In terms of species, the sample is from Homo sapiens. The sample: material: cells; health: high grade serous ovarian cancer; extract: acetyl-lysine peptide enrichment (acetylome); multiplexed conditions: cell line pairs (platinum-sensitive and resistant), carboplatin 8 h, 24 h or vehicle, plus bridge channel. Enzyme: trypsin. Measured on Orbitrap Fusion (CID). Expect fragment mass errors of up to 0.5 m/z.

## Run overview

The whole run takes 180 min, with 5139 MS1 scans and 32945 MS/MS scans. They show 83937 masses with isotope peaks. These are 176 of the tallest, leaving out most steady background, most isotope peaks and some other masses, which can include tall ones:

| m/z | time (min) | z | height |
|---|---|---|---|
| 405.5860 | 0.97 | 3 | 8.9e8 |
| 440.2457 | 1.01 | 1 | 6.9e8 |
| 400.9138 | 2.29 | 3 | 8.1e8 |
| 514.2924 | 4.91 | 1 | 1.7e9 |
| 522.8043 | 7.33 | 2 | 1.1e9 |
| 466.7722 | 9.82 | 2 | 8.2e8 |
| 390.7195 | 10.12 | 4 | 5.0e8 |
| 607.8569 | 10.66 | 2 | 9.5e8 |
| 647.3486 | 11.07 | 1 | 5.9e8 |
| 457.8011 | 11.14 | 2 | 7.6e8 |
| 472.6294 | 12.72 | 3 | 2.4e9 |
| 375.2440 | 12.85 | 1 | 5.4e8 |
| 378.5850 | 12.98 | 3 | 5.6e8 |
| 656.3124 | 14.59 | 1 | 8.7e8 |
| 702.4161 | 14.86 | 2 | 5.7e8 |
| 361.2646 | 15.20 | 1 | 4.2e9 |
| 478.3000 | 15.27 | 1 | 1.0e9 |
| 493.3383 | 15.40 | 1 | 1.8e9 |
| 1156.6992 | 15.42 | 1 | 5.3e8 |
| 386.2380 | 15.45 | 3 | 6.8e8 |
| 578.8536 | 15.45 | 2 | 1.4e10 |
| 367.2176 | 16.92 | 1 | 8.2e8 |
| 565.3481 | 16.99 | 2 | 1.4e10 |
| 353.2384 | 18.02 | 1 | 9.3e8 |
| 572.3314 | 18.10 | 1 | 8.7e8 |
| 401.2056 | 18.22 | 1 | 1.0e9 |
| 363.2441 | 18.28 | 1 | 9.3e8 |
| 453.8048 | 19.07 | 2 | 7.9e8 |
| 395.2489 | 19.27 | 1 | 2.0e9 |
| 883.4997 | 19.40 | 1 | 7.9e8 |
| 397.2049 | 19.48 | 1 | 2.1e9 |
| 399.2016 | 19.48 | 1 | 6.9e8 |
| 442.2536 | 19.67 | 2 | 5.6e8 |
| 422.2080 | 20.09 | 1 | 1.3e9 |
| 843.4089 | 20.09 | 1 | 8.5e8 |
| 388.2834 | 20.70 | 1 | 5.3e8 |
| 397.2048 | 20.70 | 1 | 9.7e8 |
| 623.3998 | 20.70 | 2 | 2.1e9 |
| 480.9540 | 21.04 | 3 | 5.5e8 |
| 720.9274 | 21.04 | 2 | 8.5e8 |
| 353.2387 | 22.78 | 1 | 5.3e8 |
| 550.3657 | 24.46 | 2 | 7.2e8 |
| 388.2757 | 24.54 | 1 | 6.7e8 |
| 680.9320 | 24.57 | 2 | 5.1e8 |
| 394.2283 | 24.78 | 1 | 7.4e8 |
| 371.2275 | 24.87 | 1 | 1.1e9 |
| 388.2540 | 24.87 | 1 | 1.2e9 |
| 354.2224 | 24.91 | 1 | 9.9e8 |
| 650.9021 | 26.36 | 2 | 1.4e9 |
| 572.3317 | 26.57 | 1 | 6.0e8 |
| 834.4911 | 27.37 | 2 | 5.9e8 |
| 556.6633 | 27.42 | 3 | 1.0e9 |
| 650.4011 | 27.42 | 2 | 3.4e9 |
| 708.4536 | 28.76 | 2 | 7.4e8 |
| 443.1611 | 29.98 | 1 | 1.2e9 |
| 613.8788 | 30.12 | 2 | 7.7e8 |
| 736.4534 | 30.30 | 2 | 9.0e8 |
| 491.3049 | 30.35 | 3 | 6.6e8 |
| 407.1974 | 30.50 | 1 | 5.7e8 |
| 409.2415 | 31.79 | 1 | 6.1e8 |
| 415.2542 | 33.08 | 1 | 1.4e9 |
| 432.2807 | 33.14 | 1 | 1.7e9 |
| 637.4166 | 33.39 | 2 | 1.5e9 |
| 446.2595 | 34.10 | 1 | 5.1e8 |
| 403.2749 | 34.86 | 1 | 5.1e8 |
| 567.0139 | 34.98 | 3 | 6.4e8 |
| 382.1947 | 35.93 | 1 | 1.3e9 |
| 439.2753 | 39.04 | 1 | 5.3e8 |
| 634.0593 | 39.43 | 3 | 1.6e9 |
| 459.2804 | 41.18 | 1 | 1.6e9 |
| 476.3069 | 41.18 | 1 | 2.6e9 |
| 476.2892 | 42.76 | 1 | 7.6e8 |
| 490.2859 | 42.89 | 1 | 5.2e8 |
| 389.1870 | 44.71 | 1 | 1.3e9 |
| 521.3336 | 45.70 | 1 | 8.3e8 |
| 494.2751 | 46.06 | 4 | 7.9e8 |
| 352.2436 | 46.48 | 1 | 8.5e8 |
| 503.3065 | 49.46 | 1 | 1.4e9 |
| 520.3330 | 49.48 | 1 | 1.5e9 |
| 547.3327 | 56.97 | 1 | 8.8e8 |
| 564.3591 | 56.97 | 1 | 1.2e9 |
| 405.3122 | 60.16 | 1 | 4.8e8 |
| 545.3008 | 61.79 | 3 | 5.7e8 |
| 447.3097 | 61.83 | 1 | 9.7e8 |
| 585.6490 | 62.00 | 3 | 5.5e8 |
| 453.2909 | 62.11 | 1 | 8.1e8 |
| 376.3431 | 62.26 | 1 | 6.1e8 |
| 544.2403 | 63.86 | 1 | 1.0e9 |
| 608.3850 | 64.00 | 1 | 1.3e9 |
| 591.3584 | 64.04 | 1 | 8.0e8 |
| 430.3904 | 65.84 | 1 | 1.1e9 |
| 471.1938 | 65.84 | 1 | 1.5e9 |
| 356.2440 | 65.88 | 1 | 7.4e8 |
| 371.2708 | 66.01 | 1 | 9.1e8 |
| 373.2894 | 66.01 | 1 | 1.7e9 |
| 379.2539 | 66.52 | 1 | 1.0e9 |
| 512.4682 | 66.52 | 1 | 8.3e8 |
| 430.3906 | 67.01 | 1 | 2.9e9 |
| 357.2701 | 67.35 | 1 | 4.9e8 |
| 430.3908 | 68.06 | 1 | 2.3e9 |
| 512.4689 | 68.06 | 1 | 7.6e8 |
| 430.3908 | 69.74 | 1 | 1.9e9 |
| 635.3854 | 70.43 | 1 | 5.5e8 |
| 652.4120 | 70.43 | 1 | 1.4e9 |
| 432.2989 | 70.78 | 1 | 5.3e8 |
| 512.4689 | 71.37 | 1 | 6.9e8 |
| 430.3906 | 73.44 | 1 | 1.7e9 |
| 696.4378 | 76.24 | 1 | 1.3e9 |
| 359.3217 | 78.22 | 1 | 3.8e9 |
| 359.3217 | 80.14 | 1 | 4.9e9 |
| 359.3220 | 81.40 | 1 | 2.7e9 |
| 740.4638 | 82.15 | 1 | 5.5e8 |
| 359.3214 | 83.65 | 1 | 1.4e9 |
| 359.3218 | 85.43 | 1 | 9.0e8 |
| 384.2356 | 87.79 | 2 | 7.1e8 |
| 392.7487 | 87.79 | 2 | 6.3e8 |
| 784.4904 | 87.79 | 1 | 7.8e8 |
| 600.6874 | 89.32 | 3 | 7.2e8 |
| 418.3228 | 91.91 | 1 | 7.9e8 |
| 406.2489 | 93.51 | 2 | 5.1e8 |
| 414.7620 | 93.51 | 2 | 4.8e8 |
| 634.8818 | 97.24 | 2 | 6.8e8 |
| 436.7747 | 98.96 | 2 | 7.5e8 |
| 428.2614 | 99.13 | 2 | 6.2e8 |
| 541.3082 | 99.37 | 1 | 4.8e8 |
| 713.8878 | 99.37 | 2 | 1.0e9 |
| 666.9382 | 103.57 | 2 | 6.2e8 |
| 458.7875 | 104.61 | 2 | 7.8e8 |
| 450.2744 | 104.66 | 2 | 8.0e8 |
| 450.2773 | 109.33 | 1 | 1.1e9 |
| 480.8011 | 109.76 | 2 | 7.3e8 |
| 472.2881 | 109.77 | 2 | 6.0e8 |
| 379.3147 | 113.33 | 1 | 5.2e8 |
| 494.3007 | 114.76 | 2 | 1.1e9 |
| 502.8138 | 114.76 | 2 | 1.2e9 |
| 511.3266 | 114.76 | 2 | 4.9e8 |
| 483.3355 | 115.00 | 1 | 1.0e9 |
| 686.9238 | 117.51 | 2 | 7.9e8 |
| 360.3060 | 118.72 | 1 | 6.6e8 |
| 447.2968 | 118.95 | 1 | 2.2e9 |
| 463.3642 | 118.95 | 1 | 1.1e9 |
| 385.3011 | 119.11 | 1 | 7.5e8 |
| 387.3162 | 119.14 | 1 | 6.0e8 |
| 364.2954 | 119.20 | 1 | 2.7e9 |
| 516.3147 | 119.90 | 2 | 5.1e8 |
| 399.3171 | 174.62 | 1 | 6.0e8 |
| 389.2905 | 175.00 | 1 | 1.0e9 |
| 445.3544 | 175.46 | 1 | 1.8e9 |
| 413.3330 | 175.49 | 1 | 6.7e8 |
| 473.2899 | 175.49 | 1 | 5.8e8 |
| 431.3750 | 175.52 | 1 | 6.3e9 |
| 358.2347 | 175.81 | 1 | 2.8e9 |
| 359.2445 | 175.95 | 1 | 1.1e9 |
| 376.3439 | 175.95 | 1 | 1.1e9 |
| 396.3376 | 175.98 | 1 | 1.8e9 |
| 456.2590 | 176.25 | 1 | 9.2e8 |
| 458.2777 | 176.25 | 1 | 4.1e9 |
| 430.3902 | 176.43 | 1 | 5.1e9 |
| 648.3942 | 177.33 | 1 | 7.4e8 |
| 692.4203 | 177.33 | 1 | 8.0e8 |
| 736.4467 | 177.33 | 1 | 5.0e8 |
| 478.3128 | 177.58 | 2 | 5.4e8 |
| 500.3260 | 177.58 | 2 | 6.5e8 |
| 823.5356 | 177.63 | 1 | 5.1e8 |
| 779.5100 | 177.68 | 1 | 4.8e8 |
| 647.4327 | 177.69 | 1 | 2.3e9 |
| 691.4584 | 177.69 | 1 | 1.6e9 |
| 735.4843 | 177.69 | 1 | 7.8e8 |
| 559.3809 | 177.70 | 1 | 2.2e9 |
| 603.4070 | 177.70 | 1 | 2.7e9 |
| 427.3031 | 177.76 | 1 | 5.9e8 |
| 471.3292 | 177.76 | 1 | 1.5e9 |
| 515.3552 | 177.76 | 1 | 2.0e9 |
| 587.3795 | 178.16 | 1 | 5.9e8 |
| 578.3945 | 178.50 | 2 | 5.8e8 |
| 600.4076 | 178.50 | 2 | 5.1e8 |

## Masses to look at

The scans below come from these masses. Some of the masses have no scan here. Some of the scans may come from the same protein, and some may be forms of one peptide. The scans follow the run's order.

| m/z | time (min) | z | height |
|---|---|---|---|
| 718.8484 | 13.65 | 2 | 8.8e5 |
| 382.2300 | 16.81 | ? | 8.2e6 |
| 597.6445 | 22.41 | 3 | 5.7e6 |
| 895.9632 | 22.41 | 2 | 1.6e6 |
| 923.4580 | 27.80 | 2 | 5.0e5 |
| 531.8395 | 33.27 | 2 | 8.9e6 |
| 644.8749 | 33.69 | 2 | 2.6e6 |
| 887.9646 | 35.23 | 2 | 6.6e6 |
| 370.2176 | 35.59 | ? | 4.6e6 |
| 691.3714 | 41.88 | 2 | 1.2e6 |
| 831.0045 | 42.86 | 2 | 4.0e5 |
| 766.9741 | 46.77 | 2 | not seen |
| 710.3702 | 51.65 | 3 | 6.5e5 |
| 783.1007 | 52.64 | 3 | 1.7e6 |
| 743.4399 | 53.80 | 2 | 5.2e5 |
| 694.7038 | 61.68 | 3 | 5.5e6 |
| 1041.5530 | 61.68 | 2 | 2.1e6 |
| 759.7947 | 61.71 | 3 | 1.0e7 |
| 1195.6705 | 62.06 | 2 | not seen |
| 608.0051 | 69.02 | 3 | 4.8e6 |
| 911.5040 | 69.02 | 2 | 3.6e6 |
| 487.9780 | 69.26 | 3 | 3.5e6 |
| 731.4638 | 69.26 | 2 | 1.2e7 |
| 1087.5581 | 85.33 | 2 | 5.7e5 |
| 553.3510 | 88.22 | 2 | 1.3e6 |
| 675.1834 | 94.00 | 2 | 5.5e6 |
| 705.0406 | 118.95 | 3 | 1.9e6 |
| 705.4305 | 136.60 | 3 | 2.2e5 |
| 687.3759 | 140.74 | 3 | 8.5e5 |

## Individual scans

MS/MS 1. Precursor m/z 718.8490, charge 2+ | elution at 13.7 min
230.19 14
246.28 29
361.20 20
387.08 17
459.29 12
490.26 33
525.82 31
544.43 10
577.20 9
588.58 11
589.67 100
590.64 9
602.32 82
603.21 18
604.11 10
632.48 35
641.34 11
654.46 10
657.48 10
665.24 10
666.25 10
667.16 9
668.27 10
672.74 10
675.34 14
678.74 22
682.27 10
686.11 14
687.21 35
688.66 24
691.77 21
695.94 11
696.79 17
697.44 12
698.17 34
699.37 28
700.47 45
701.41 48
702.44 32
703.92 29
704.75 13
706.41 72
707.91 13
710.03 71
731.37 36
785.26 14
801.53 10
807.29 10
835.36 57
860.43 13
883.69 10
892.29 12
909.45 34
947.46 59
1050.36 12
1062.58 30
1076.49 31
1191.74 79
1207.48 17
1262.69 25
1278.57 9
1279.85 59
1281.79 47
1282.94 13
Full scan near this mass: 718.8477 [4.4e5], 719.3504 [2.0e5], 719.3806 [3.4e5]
Proposed peptides: {"[TMT6plex]-MESEEGK[Acetyl]EAR": "very strong, 99%"}
Protein: Protein PML (PML, P29590)
Annotation: 602.32 (y(5)); 706.41 (b(4)); 710.03 (prec-H2O 2+); 947.46 (y(8)); 835.36 (b(5)); 731.37 (y(6)); 490.26 (b(2)); 1076.49 (y(9)); 1062.58 (b(7)); 246.28 (y(2)); 1262.69 (b(9)); 361.20 (b(1)); 603.21 (y(5) iso1); 860.43 (y(7)); 892.29 (b(6)); 577.20 (b(3))

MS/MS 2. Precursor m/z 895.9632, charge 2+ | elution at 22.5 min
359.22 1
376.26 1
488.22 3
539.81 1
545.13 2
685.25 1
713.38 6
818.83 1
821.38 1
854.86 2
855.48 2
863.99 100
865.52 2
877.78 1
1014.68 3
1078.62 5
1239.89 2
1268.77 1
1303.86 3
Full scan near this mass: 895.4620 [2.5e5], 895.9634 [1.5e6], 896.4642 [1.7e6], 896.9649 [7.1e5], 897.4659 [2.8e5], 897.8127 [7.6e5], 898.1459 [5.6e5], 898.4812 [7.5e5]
Proposed peptides: {"[TMT6plex]-EEGPAPC[Carbamidomethyl]K[Acetyl]QM[Oxidation]K[TMT6plex]": "strong, 90%"}
Protein: Ribosomal oxygenase 2 (RIOX2, Q8IUF8)
Annotation: 713.38 (b(5)); 1078.62 (y(6)); 488.22 (b(2)); 1303.86 (y(9)); 376.26 (y(1)); 821.38 (y(4))

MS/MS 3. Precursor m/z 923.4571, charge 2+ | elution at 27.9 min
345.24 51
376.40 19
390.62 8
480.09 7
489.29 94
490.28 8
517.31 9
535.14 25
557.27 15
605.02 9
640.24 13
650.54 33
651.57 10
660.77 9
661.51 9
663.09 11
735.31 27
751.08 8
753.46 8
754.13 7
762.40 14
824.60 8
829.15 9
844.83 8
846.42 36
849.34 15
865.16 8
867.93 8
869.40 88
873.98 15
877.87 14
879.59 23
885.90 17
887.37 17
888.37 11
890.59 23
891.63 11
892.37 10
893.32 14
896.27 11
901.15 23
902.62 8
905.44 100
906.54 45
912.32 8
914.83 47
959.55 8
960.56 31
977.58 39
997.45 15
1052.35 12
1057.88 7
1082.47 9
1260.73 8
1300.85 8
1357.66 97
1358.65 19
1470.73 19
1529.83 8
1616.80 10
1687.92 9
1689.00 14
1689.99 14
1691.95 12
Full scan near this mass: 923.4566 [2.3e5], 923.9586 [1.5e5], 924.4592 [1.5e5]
Proposed peptides: {"[TMT6plex]-SYC[Carbamidomethyl]NDQSTGDIK[TMT6plex]": "very strong, 99%"}
Protein: Hypoxanthine-guanine phosphoribosyltransferase (HPRT1, P00492)
Annotation: 1357.66 (b(10)); 489.29 (y(2) or y(7) 2+); 869.40 (b(5)); 914.83 (prec-H2O 2+); 977.58 (y(7)); 960.56 (y(7)-NH3); 1358.65 (b(10) iso1); 376.40 (y(1)); 1470.73 (b(11)); 997.45 (b(6)); 849.34 (y(6)); 762.40 (y(5)); 640.24 (b(3)); 661.51 (y(4)); 959.55 (y(7)-H2O); 1529.83 (y(11)); 754.13 (b(4))

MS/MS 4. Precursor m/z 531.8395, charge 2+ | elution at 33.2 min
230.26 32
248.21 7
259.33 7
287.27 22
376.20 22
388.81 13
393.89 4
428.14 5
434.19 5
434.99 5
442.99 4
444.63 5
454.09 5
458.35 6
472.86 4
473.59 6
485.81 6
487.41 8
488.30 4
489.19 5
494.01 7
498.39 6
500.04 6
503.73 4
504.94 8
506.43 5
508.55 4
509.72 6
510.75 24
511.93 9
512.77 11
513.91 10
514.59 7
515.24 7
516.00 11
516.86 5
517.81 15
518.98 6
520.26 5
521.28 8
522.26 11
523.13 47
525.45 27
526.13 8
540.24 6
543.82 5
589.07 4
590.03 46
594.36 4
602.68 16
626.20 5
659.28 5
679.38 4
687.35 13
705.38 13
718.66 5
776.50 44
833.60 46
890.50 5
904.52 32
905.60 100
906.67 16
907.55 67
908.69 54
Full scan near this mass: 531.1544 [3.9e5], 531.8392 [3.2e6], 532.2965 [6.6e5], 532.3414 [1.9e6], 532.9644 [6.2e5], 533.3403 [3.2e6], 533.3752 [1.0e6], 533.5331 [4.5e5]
Proposed peptides: not identified

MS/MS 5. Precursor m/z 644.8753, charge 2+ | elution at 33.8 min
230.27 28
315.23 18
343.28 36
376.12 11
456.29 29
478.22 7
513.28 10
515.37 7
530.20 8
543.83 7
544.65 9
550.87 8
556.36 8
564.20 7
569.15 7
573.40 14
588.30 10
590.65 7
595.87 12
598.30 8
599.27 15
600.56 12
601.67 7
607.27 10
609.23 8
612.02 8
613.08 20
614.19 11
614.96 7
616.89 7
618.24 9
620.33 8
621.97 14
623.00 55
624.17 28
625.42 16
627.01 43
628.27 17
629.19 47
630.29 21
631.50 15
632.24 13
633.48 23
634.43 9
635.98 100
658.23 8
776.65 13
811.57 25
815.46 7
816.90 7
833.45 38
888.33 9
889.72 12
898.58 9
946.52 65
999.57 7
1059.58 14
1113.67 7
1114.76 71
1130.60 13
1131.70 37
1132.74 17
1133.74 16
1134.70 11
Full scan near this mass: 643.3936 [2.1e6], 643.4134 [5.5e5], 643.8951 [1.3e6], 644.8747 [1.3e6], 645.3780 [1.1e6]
Proposed peptides: {"[TMT6plex]-ILGQK[Acetyl]STDR": "strong, 90%"}
Protein: Dihydrolipoyl dehydrogenase, mitochondrial (DLD, P09622)
Annotation: 635.98 (prec-H2O 2+); 1114.76 (b(8)); 946.52 (y(8)); 833.45 (y(7)); 343.28 (b(1)); 456.29 (b(2)); 811.57 (b(5)); 315.23 (a(1)); 513.28 (b(3)); 898.58 (b(6)); 815.46 (y(7)-H2O); 999.57 (b(7)); 478.22 (y(4))

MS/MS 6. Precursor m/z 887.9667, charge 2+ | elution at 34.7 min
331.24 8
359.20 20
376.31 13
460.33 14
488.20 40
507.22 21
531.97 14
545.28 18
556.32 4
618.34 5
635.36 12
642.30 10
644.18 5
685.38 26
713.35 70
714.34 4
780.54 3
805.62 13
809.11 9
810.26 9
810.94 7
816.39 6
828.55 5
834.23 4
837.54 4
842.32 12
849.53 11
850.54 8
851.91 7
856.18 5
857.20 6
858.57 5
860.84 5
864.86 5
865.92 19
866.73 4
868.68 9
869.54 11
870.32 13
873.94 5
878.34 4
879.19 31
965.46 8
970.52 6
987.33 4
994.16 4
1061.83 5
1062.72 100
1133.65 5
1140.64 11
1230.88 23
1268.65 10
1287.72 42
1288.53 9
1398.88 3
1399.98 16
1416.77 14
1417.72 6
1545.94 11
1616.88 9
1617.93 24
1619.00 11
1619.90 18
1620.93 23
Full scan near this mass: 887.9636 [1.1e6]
Against scan 2, this peptide measures about 15.99 Da lighter. The peaks in common include scan 2's b(2), b(5) and y(1). Moved by the same mass: that scan's y(4) to 805.62, y(6) to 1062.72, y(9) to 1287.72.
Proposed peptides: {"[TMT6plex]-EEGPAPC[Carbamidomethyl]K[Acetyl]QMK[TMT6plex]": "very strong, 99%"}
Protein: Ribosomal oxygenase 2 (RIOX2, Q8IUF8)
Annotation: 1062.72 (y(6)); 713.35 (b(5)); 1287.72 (y(9)); 488.20 (b(2)); 879.19 (prec-H2O 2+); 685.38 (a(5)); 1230.88 (y(8)); 507.22 (y(2)); 359.20 (b(1)); 545.28 (b(3)); 531.97 (y(6) 2+); 460.33 (a(2)); 1416.77 (y(10)); 376.31 (y(1)); 805.62 (y(4)); 635.36 (y(3)); 1140.64 (b(8)); 1268.65 (b(9)); 642.30 (b(4)); 810.26 (b(6)); 1288.53 (y(9) iso1); 331.24 (a(1)); 965.46 (y(5)); 1417.72 (y(10) iso1); 970.52 (b(7)); 618.34 (y(3)-NH3); 1133.65 (y(7)); 714.34 (b(5) iso1); 1398.88 (y(10)-H2O)

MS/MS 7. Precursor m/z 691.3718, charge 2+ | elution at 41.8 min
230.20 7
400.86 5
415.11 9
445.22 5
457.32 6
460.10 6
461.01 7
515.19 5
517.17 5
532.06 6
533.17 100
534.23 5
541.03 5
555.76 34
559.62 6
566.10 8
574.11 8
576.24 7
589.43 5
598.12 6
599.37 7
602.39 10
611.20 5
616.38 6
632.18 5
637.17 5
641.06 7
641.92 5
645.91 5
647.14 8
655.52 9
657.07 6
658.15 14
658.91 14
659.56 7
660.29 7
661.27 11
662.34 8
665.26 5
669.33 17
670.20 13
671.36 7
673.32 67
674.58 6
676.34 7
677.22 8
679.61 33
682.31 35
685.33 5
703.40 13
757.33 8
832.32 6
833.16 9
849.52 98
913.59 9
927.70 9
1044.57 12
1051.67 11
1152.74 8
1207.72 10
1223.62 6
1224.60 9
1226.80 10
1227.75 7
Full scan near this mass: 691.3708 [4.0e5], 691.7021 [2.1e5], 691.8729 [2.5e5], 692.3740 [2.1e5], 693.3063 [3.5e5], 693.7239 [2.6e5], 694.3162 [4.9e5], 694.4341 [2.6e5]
Proposed peptides: {"[TMT6plex]-TSDK[Acetyl]PLMYR": "very strong, 99%"}
Protein: Ubinuclein-2 (UBN2, Q6ZU65)
Annotation: 533.17 (b(3)); 849.52 (y(6)); 682.31 (prec-H2O 2+); 679.61 (y(5)); 703.40 (b(4)); 1044.57 (b(7)); 1051.67 (y(8)); 1207.72 (b(8)); 913.59 (b(6)); 685.33 (b(4)-H2O); 534.23 (b(3) iso1)

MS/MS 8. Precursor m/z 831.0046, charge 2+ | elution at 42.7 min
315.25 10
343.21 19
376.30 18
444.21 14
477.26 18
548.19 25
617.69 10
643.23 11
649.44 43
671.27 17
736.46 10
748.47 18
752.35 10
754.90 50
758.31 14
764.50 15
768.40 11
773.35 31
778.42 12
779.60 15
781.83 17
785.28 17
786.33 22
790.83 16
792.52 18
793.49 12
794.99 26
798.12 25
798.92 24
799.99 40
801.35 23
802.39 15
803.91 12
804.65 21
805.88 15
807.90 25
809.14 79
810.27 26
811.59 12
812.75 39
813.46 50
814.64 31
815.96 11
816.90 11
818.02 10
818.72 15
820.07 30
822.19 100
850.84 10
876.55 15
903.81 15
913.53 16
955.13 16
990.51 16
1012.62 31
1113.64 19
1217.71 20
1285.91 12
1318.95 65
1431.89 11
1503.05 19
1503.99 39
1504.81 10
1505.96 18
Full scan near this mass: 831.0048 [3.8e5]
Proposed peptides: {"[TMT6plex]-ITGK[Acetyl]NQVTATK[TMT6plex]": "very strong, 99%"}
Protein: Dihydrolipoyl dehydrogenase, mitochondrial (DLD, P09622)
Annotation: 822.19 (prec-H2O 2+); 1318.95 (y(10)); 649.44 (y(4)); 1012.62 (b(7)); 1217.71 (y(9)); 1113.64 (b(8)); 343.21 (b(1)); 376.30 (y(1)); 477.26 (y(2)); 748.47 (y(5)); 913.53 (b(6)); 990.51 (y(7)); 876.55 (y(6)); 444.21 (b(2)); 768.40 (b(5)-NH3); 315.25 (a(1))

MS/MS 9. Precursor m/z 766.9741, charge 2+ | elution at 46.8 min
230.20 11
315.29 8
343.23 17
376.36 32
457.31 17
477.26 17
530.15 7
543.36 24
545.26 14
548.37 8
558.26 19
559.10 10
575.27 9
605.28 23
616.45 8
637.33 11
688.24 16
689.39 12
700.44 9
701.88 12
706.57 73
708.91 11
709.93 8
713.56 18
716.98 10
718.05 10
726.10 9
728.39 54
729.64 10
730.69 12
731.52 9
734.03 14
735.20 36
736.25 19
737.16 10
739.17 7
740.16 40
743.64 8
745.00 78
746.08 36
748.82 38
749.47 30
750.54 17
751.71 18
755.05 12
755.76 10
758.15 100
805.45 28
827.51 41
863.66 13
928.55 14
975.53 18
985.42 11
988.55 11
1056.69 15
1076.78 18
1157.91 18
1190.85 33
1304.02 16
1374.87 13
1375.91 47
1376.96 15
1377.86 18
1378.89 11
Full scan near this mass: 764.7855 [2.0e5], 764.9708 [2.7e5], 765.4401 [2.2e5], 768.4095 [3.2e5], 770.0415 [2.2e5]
Proposed peptides: {"[TMT6plex]-LNTK[Acetyl]VTGATK[TMT6plex]": "very strong, 99%"}
Protein: Dihydrolipoyl dehydrogenase, mitochondrial (DLD, P09622)
Annotation: 758.15 (prec-H2O 2+); 706.57 (y(5)); 728.39 (b(4)); 827.51 (b(5)); 1190.85 (y(9)); 376.36 (y(1)); 805.45 (y(6)); 605.28 (y(4)); 558.26 (b(3)); 1076.78 (y(8)); 975.53 (y(7)); 477.26 (y(2)); 343.23 (b(1)); 457.31 (b(2)); 1056.69 (b(8)); 928.55 (b(6)); 985.42 (b(7)); 700.44 (a(4)); 315.29 (a(1)); 548.37 (y(3))

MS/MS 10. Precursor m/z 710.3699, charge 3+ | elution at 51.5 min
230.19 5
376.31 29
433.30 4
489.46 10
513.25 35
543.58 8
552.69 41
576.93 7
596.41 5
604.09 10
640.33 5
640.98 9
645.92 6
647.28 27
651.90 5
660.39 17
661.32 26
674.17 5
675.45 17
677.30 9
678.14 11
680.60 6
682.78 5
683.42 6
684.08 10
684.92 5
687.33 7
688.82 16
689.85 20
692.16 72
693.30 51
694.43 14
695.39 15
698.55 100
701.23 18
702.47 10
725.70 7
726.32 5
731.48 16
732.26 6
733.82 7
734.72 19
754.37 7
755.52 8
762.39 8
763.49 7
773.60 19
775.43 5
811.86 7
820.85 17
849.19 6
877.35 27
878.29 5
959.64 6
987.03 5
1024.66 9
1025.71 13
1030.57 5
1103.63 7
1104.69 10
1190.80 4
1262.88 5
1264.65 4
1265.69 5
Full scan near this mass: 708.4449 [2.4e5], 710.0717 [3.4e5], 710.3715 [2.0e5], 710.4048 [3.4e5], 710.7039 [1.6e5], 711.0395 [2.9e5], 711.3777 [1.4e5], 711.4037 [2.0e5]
Against scan 3, this peptide measures about 283.19 Da heavier. Shared peaks include scan 3's y(1), y(4) and y(5).
Proposed peptides: {"[TMT6plex]-LK[Acetyl]SYC[Carbamidomethyl]NDQSTGDIK[TMT6plex]": "very strong, 99%"}
Protein: Hypoxanthine-guanine phosphoribosyltransferase (HPRT1, P00492)
Annotation: 513.25 (b(2)); 376.31 (y(1)); 877.35 (b(13) 2+); 661.32 (y(4)); 734.72 (b(10) 2+); 820.85 (b(12) 2+); 684.08 (y(10) 2+ or b(9) 2+); 604.09 (y(9) 2+ or y(3)); 489.46 (y(7) 2+ or y(2)); 640.98 (b(8) 2+); 762.39 (y(5)); 811.86 (b(12)-H2O 2+); 754.37 (b(11)-H2O 2+); 576.93 (b(7) 2+); 596.41 (y(13) 3+)

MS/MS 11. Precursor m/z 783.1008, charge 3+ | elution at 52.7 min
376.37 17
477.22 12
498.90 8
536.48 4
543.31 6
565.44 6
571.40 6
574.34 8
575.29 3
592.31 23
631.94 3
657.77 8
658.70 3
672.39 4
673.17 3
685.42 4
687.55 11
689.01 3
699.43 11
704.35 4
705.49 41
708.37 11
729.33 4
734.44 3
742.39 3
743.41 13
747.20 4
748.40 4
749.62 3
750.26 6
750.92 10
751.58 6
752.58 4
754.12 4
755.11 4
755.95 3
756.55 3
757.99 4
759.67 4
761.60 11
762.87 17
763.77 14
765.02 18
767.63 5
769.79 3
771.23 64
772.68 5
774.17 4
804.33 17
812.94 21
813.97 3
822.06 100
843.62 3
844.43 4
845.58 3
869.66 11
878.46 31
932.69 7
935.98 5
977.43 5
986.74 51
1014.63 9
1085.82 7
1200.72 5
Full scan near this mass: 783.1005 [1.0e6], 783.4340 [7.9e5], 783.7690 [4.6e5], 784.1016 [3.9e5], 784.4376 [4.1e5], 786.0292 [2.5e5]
Proposed peptides: {"[TMT6plex]-NQVTATK[Acetyl]ADGGTQVIDTK[TMT6plex]": "very strong, 99%"}
Protein: Dihydrolipoyl dehydrogenase, mitochondrial (DLD, P09622)
Annotation: 822.06 (b(14) 2+); 986.74 (b(17) 2+); 705.49 (y(4)); 878.46 (b(15) 2+); 592.31 (y(3)); 812.94 (b(14)-H2O 2+); 376.37 (y(1)); 804.33 (y(5)); 743.41 (b(5)); 477.22 (y(2)); 869.66 (b(15)-H2O 2+); 687.55 (y(4)-H2O); 708.37 (b(12) 2+); 699.43 (b(12)-H2O 2+); 1014.63 (b(7)); 574.34 (y(9) 2+ or y(3)-H2O); 657.77 (b(11) 2+); 1085.82 (b(8)); 932.69 (y(6)); 571.40 (b(3)); 1200.72 (b(9)); 935.98 (b(16) 2+); 844.43 (b(6)); 672.39 (b(4)); 631.94 (y(10) 2+)

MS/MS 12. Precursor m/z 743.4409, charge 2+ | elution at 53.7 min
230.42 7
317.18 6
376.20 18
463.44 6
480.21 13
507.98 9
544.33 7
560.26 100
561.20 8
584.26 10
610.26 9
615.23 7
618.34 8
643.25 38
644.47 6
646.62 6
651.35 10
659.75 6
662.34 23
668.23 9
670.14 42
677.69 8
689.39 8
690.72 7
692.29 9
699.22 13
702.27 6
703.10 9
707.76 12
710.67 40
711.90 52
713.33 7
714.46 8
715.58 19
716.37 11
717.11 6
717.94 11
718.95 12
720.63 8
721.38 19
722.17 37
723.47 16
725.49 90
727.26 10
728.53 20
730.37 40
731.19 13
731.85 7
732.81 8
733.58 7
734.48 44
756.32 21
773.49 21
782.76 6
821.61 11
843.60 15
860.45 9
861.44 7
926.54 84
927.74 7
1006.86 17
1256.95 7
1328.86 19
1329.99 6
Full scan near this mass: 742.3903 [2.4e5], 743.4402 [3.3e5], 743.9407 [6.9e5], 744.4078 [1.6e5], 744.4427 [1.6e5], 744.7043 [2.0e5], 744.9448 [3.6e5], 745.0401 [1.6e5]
Proposed peptides: {"[TMT6plex]-SYYLK[Acetyl]PSK[TMT6plex]": "very strong, 99%"}
Protein: Protein NipSnap homolog 3A (NIPSNAP3A, Q9UFN0)
Annotation: 560.26 (y(3)); 926.54 (b(5)); 734.48 (prec-H2O 2+); 730.37 (y(4)); 643.25 (b(3)); 756.32 (b(4)); 376.20 (y(1)); 843.60 (y(5)); 731.19 (y(4) iso1); 480.21 (b(2)); 561.20 (y(3) iso1); 713.33 (y(4)-NH3); 615.23 (a(3)); 463.44 (y(2)); 317.18 (b(1))

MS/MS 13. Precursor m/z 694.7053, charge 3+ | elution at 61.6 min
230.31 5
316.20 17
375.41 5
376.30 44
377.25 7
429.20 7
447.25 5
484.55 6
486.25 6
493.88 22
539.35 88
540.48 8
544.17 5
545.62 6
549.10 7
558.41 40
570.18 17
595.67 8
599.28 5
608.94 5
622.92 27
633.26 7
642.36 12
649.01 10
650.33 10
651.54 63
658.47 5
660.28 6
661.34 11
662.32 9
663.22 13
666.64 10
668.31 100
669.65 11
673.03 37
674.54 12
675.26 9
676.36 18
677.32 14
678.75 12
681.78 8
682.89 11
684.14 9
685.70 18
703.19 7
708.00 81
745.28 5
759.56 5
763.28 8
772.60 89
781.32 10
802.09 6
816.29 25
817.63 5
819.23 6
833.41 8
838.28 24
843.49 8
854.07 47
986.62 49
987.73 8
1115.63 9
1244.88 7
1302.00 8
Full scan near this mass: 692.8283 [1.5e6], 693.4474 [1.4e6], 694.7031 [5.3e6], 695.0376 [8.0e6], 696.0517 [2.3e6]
Proposed peptides: {"[TMT6plex]-SEEQLK[Acetyl]EEGIEYK[TMT6plex]": "very strong, 99%"}
Protein: Dihydrolipoyl dehydrogenase, mitochondrial (DLD, P09622)
Annotation: 668.31 (y(3)); 772.60 (b(11) 2+); 539.35 (y(2)); 708.00 (b(10) 2+); 651.54 (b(9) 2+); 986.62 (b(6)); 854.07 (b(12) 2+); 376.30 (y(1)); 558.41 (b(7) 2+); 622.92 (b(8) 2+); 816.29 (b(5)); 838.28 (y(5)); 493.88 (b(6) 2+); 642.36 (b(9)-H2O 2+); 781.32 (y(4)); 650.33 (y(3)-H2O); 675.26 (a(4)); 1115.63 (b(7)); 540.48 (y(2) iso1); 987.73 (b(6) iso1); 377.25 (y(1) iso1); 703.19 (b(4)); 819.23 (y(11) 2+)

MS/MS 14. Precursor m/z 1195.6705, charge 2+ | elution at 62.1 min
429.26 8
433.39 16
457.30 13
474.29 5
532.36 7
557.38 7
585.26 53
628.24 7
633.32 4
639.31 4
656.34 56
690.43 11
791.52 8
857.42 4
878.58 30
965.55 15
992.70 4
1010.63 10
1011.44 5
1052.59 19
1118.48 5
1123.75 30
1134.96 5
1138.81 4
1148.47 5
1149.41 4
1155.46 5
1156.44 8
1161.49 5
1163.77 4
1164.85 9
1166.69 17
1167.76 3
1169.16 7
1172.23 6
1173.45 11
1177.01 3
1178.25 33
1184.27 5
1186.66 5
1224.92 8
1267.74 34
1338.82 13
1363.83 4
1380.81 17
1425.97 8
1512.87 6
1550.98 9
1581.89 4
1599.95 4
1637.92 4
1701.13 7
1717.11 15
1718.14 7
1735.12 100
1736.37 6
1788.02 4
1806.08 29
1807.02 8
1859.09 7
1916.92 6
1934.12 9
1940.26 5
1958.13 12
Proposed peptides: {"[TMT6plex]-NLQAPSK[Acetyl]LTNSSSTGTVGK[TMT6plex]": "very strong, 99%"}
Protein: Ubinuclein-2 (UBN2, Q6ZU65)
Annotation: 1735.12 (y(15)); 656.34 (b(4)); 585.26 (b(3)); 1267.74 (y(11)); 878.58 (y(7)); 1123.75 (b(8)); 1806.08 (y(16)); 1052.59 (y(9)); 1380.81 (y(12)); 1166.69 (y(10)); 433.39 (y(2)); 965.55 (y(8)); 457.30 (b(2)); 1338.82 (b(10)); 1958.13 (b(17)); 690.43 (y(5)); 1010.63 (b(7)); 1550.98 (y(13)); 1934.12 (y(17)); 1425.97 (b(11)); 1807.02 (y(16) iso1); 429.26 (a(2)); 1224.92 (b(9)); 791.52 (y(6)); 1701.13 (b(14)); 1859.09 (b(16)); 532.36 (y(3)); 557.38 (a(3)); 1512.87 (b(12)); 1186.66 (prec-H2O 2+); 1011.44 (b(7) iso1); 1788.02 (y(16)-H2O); 1363.83 (y(12)-NH3); 1599.95 (b(13)); 992.70 (b(7)-H2O); 1637.92 (y(14)); 639.31 (b(4)-NH3); 1581.89 (b(13)-H2O); 1167.76 (y(10) iso1)

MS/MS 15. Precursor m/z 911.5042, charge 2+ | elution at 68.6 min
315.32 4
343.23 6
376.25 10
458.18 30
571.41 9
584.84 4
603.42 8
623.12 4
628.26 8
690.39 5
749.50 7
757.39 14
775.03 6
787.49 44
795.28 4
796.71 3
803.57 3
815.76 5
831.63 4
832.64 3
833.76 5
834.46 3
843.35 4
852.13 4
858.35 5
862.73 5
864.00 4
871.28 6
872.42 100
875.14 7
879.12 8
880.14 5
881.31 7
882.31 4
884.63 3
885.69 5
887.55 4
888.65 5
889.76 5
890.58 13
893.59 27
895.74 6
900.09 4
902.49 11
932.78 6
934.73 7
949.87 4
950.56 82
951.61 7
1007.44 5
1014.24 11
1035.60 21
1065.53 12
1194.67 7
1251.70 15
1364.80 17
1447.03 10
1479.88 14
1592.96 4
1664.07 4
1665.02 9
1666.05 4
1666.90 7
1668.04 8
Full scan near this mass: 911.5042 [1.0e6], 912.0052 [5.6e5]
Proposed peptides: {"[TMT6plex]-LDLGEDYPSGK[Acetyl]K[TMT6plex]": "very strong, 99%"}
Protein: ATP-dependent RNA helicase DHX15 (DHX15, O43143)
Annotation: 872.42 (b(6)); 950.56 (y(6)); 787.49 (y(5)); 458.18 (b(2)); 1035.60 (b(7)); 1364.80 (y(10)); 1251.70 (y(9)); 757.39 (b(5)); 1479.88 (y(11)); 1065.53 (y(7)); 902.49 (prec-H2O 2+); 376.25 (y(1)); 571.41 (b(3)); 603.42 (y(3)); 628.26 (b(4)); 951.61 (y(6) iso1); 1194.67 (y(8)); 343.23 (b(1)); 690.39 (y(4)); 315.32 (a(1))

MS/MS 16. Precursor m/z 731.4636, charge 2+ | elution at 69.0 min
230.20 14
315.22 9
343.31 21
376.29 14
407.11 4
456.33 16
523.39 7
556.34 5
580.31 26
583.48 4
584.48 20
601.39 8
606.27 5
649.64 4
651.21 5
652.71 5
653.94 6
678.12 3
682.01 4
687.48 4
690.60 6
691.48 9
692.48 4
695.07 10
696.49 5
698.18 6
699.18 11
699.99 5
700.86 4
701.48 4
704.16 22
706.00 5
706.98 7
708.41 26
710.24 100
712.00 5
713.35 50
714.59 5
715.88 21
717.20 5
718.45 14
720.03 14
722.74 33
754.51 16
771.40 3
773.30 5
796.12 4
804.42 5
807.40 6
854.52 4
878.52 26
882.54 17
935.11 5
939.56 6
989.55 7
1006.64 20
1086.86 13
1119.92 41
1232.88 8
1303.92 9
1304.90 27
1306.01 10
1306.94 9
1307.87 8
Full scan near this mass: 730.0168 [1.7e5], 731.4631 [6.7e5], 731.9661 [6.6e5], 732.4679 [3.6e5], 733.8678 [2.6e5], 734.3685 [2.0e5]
Proposed peptides: {"[TMT6plex]-ILQK[Acetyl]QGFK[TMT6plex]": "very strong, 99%"}
Protein: Dihydrolipoyl dehydrogenase, mitochondrial (DLD, P09622)
Annotation: 1119.92 (y(7)); 722.74 (prec-H2O 2+); 580.31 (y(3)); 878.52 (y(5)); 708.41 (y(4)); 343.31 (b(1)); 584.48 (b(3)); 1006.64 (y(6)); 882.54 (b(5)); 456.33 (b(2)); 754.51 (b(4)); 376.29 (y(1)); 315.22 (a(1)); 691.48 (y(4)-NH3); 523.39 (y(2)); 989.55 (y(6)-NH3); 939.56 (b(6)); 556.34 (a(3)); 692.48 (y(4)-NH3 iso1); 854.52 (a(5))

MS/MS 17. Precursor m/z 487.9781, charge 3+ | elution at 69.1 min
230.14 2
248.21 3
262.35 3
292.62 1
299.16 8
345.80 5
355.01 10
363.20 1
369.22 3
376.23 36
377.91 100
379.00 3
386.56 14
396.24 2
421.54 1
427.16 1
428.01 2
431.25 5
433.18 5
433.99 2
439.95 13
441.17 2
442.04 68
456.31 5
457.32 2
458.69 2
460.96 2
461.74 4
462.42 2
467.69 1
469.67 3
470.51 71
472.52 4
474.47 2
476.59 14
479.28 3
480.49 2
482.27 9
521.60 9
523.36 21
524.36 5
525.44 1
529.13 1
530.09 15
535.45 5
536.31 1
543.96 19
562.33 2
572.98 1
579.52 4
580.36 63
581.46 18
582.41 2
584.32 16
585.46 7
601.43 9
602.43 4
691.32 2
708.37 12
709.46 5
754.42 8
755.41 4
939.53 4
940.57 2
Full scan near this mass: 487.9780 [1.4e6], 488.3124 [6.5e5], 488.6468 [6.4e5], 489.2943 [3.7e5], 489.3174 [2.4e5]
The same neutral mass as scan 16, at another charge and at about the same time. The peaks in common include scan 16's b(2), b(3), b(4), b(6), y(1), y(2), y(3) and y(4).
Proposed peptides: {"[TMT6plex]-ILQK[Acetyl]QGFK[TMT6plex]": "very strong, 99%"}
Protein: Dihydrolipoyl dehydrogenase, mitochondrial (DLD, P09622)
Annotation: 377.91 (b(4) 2+); 470.51 (b(6) 2+); 442.04 (b(5) 2+); 580.36 (y(3)); 376.23 (y(1)); 523.36 (y(2)); 543.96 (b(7) 2+); 581.46 (y(3) iso1); 584.32 (b(3)); 439.95 (y(5) 2+); 708.37 (y(4)); 355.01 (y(4) 2+); 482.27 (prec-H2O 3+); 754.42 (b(4)); 585.46 (b(3) iso1); 524.36 (y(2) iso1); 709.46 (y(4) iso1); 456.31 (b(2)); 755.41 (b(4) iso1); 939.53 (b(6)); 691.32 (y(4)-NH3); 562.33 (y(3)-H2O); 940.57 (b(6) iso1); 457.32 (b(2) iso1)

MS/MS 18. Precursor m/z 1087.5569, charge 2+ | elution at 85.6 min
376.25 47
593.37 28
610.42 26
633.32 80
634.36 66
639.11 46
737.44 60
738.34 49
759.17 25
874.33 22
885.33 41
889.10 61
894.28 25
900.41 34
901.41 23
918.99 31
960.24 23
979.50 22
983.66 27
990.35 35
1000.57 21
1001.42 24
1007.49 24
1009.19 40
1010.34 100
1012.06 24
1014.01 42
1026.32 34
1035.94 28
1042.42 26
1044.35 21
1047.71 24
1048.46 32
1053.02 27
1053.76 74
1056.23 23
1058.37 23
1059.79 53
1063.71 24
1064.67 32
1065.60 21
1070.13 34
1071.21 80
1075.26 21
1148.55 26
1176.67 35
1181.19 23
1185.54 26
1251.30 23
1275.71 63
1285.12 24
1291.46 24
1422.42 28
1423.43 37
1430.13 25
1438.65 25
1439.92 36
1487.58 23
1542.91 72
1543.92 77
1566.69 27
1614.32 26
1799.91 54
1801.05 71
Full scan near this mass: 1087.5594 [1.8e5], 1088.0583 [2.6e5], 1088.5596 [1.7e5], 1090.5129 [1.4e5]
Proposed peptides: {"[TMT6plex]-GFGFVYFQNHDAADK[TMT6plex]": "strong, 90%"}
Protein: Heterogeneous nuclear ribonucleoprotein A0 (HNRNPA0, Q13151)
Annotation: 633.32 (y(4)); 737.44 (b(5)); 376.25 (y(1)); 885.33 (y(6)); 900.41 (b(6)); 901.41 (b(6) iso1)

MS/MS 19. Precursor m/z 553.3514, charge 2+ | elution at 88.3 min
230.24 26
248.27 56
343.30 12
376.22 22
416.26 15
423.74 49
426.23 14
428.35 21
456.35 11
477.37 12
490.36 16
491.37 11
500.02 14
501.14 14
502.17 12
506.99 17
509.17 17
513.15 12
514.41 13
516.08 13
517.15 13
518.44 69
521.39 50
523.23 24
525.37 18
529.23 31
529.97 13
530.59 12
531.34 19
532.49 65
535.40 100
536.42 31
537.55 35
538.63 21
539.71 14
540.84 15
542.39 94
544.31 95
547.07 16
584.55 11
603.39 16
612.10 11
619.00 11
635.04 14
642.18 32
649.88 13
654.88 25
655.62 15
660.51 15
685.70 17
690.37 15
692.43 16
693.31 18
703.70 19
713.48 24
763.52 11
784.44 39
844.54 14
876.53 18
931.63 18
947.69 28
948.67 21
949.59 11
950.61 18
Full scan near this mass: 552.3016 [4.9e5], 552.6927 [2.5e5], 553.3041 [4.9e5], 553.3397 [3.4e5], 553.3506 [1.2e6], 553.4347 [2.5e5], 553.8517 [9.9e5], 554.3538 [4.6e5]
Proposed peptides: {"[TMT6plex]-SVLLAAFR": "moderate, 75%"}
Protein: A-kinase anchor protein 9 (AKAP9, Q99996), if the peptide is right
Annotation: 544.31 (prec-H2O 2+); 784.44 (b(6)); 642.18 (b(4)); 529.23 (b(3)); 713.48 (b(5)); 931.63 (b(7)); 416.26 (b(2)); 690.37 (y(6))

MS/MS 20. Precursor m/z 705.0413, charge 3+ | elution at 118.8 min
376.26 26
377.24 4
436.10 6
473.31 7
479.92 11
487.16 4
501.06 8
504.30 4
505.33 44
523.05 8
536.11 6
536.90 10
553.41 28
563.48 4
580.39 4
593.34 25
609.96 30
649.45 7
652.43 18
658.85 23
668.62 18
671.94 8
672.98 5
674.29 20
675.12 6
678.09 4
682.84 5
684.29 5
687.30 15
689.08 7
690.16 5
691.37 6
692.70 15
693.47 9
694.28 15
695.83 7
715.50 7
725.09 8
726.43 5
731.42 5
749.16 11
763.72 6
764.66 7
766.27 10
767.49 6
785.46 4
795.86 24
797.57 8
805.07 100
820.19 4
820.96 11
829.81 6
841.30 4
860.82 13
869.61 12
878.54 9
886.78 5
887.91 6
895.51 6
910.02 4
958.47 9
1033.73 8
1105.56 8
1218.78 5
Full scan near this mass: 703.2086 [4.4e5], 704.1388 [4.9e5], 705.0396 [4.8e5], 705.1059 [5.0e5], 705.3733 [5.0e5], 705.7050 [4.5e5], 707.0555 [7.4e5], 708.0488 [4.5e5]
Proposed peptides: {"[TMT6plex]-PSK[Acetyl]MNEFLENFEK[TMT6plex]": "very strong, 99%"}
Protein: Protein NipSnap homolog 3A (NIPSNAP3A, Q9UFN0)
Annotation: 805.07 (b(11) 2+); 505.33 (y(2)); 609.96 (b(8) 2+); 553.41 (b(7) 2+); 376.26 (y(1)); 795.86 (b(11)-H2O 2+); 674.29 (b(9) 2+); 652.43 (y(3)); 869.61 (b(12) 2+); 479.92 (b(6) 2+); 766.27 (y(4)); 958.47 (b(6)); 1105.56 (b(7)); 715.50 (b(4)); 895.51 (y(5)); 731.42 (b(10) 2+); 377.24 (y(1) iso1)

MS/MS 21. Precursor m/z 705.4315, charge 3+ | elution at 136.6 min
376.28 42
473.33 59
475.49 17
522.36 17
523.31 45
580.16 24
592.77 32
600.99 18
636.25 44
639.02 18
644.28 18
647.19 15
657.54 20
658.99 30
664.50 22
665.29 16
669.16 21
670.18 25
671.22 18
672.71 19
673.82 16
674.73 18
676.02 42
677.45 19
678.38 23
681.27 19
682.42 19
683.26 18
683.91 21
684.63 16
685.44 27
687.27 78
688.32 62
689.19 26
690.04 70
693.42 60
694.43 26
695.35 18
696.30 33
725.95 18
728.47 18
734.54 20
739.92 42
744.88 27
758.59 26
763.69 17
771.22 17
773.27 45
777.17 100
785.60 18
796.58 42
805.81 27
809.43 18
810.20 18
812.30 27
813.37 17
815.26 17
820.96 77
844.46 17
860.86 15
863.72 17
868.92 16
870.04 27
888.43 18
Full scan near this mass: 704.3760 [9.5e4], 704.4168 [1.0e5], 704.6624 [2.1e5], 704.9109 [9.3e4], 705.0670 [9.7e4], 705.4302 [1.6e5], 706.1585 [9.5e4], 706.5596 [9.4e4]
Proposed peptides: {"[TMT6plex]-STAVK[Acetyl]ALTGGIAHLFK[TMT6plex]": "very strong, 99%"}
Protein: Dihydrolipoyl dehydrogenase, mitochondrial (DLD, P09622)
Annotation: 773.27 (y(4)); 523.31 (y(2)); 636.25 (y(3) or b(11) 2+); 796.58 (b(14) 2+); 739.92 (b(13) 2+); 376.28 (y(1)); 870.04 (b(15) 2+); 844.46 (y(5)); 522.36 (b(8) 2+)

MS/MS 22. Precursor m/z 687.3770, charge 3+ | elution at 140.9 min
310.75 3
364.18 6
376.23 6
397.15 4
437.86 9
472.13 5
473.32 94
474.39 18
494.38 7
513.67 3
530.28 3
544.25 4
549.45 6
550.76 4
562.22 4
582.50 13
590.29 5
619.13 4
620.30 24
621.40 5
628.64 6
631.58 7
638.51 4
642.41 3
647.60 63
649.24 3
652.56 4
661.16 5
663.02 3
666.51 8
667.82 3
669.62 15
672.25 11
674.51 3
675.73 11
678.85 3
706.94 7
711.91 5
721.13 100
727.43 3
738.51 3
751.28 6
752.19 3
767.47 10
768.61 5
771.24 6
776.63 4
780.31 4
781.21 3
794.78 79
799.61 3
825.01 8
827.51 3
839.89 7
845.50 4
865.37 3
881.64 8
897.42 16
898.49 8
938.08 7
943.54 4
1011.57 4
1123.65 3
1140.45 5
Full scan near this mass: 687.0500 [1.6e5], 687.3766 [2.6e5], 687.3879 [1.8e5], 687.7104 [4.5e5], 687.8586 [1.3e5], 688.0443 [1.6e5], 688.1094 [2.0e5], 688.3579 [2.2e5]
Proposed peptides: {"[TMT6plex]-LEYDFPEK[Acetyl]FFPK[TMT6plex]": "very strong, 99%"}
Protein: 3-phosphoinositide-dependent protein kinase 1 (PDPK1, O15530) (or a close relative)
Annotation: 721.13 (b(9) 2+); 473.32 (y(2)); 794.78 (y(10) 2+ or b(10) 2+); 647.60 (b(8) 2+); 620.30 (y(3)); 474.39 (y(2) iso1); 897.42 (b(5)); 582.50 (y(7) 2+); 767.47 (y(4)); 437.86 (y(8) 3+); 898.49 (b(5) iso1); 376.23 (y(1)); 472.13 (b(2)); 621.40 (y(3) iso1); 768.61 (y(4) iso1); 1123.65 (b(7))

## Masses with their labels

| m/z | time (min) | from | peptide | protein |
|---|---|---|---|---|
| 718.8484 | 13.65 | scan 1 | [TMT6plex]-MESEEGK[Acetyl]EAR | PML |
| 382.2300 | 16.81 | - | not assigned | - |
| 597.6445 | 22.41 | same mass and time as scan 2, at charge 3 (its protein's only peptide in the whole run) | [TMT6plex]-EEGPAPC[Carbamidomethyl]K[Acetyl]QM[Oxidation]K[TMT6plex] | RIOX2 (rests on one peptide) |
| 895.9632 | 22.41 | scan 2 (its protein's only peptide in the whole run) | [TMT6plex]-EEGPAPC[Carbamidomethyl]K[Acetyl]QM[Oxidation]K[TMT6plex] | RIOX2 (rests on one peptide) |
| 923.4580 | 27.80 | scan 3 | [TMT6plex]-SYC[Carbamidomethyl]NDQSTGDIK[TMT6plex] | HPRT1 |
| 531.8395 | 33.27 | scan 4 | not assigned | - |
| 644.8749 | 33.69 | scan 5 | [TMT6plex]-ILGQK[Acetyl]STDR | DLD |
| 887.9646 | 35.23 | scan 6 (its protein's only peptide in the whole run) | [TMT6plex]-EEGPAPC[Carbamidomethyl]K[Acetyl]QMK[TMT6plex] | RIOX2 (rests on one peptide) |
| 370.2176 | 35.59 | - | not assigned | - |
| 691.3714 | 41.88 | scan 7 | [TMT6plex]-TSDK[Acetyl]PLMYR | UBN2 |
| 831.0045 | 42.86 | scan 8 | [TMT6plex]-ITGK[Acetyl]NQVTATK[TMT6plex] | DLD |
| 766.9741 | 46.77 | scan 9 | [TMT6plex]-LNTK[Acetyl]VTGATK[TMT6plex] | DLD |
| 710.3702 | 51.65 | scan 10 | [TMT6plex]-LK[Acetyl]SYC[Carbamidomethyl]NDQSTGDIK[TMT6plex] | HPRT1 |
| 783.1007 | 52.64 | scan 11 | [TMT6plex]-NQVTATK[Acetyl]ADGGTQVIDTK[TMT6plex] | DLD |
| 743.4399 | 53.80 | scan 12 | [TMT6plex]-SYYLK[Acetyl]PSK[TMT6plex] | NIPSNAP3A |
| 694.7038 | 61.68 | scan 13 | [TMT6plex]-SEEQLK[Acetyl]EEGIEYK[TMT6plex] | DLD |
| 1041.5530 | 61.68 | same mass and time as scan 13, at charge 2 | [TMT6plex]-SEEQLK[Acetyl]EEGIEYK[TMT6plex] | DLD |
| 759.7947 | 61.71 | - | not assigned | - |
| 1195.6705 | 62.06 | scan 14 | [TMT6plex]-NLQAPSK[Acetyl]LTNSSSTGTVGK[TMT6plex] | UBN2 |
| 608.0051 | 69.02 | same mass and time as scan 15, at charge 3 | [TMT6plex]-LDLGEDYPSGK[Acetyl]K[TMT6plex] | DHX15 |
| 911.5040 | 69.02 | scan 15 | [TMT6plex]-LDLGEDYPSGK[Acetyl]K[TMT6plex] | DHX15 |
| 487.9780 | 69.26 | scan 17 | [TMT6plex]-ILQK[Acetyl]QGFK[TMT6plex] | DLD |
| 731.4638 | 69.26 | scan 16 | [TMT6plex]-ILQK[Acetyl]QGFK[TMT6plex] | DLD |
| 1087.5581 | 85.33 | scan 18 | [TMT6plex]-GFGFVYFQNHDAADK[TMT6plex] | HNRNPA0 |
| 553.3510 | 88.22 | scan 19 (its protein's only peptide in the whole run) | [TMT6plex]-SVLLAAFR (uncertain) | AKAP9, if the peptide is right (rests on one peptide) |
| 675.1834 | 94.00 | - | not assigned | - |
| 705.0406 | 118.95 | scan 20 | [TMT6plex]-PSK[Acetyl]MNEFLENFEK[TMT6plex] | NIPSNAP3A |
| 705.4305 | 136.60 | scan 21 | [TMT6plex]-STAVK[Acetyl]ALTGGIAHLFK[TMT6plex] | DLD |
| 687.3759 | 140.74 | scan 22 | [TMT6plex]-LEYDFPEK[Acetyl]FFPK[TMT6plex] | PDPK1 (or a close relative) |

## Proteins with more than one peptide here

- Scans 3 and 10: 2 peptides of Hypoxanthine-guanine phosphoribosyltransferase (HPRT1, P00492). These scans cover residues 102-115 of its 218 residues.
- Scans 5, 8, 9, 11, 13, 16, 17 and 21: 7 peptides of Dihydrolipoyl dehydrogenase, mitochondrial (DLD, P09622). These scans cover residues 128-143, 156-177, 264-271, 274-283, 405-417 and 441-449 of its 509 residues.
- Scans 7 and 14: 2 peptides of Ubinuclein-2 (UBN2, Q6ZU65). These scans cover residues 973-981 and 1142-1160 of its 1347 residues.
- Scans 12 and 20: 2 peptides of Protein NipSnap homolog 3A (NIPSNAP3A, Q9UFN0). These scans cover residues 41-58 of its 247 residues.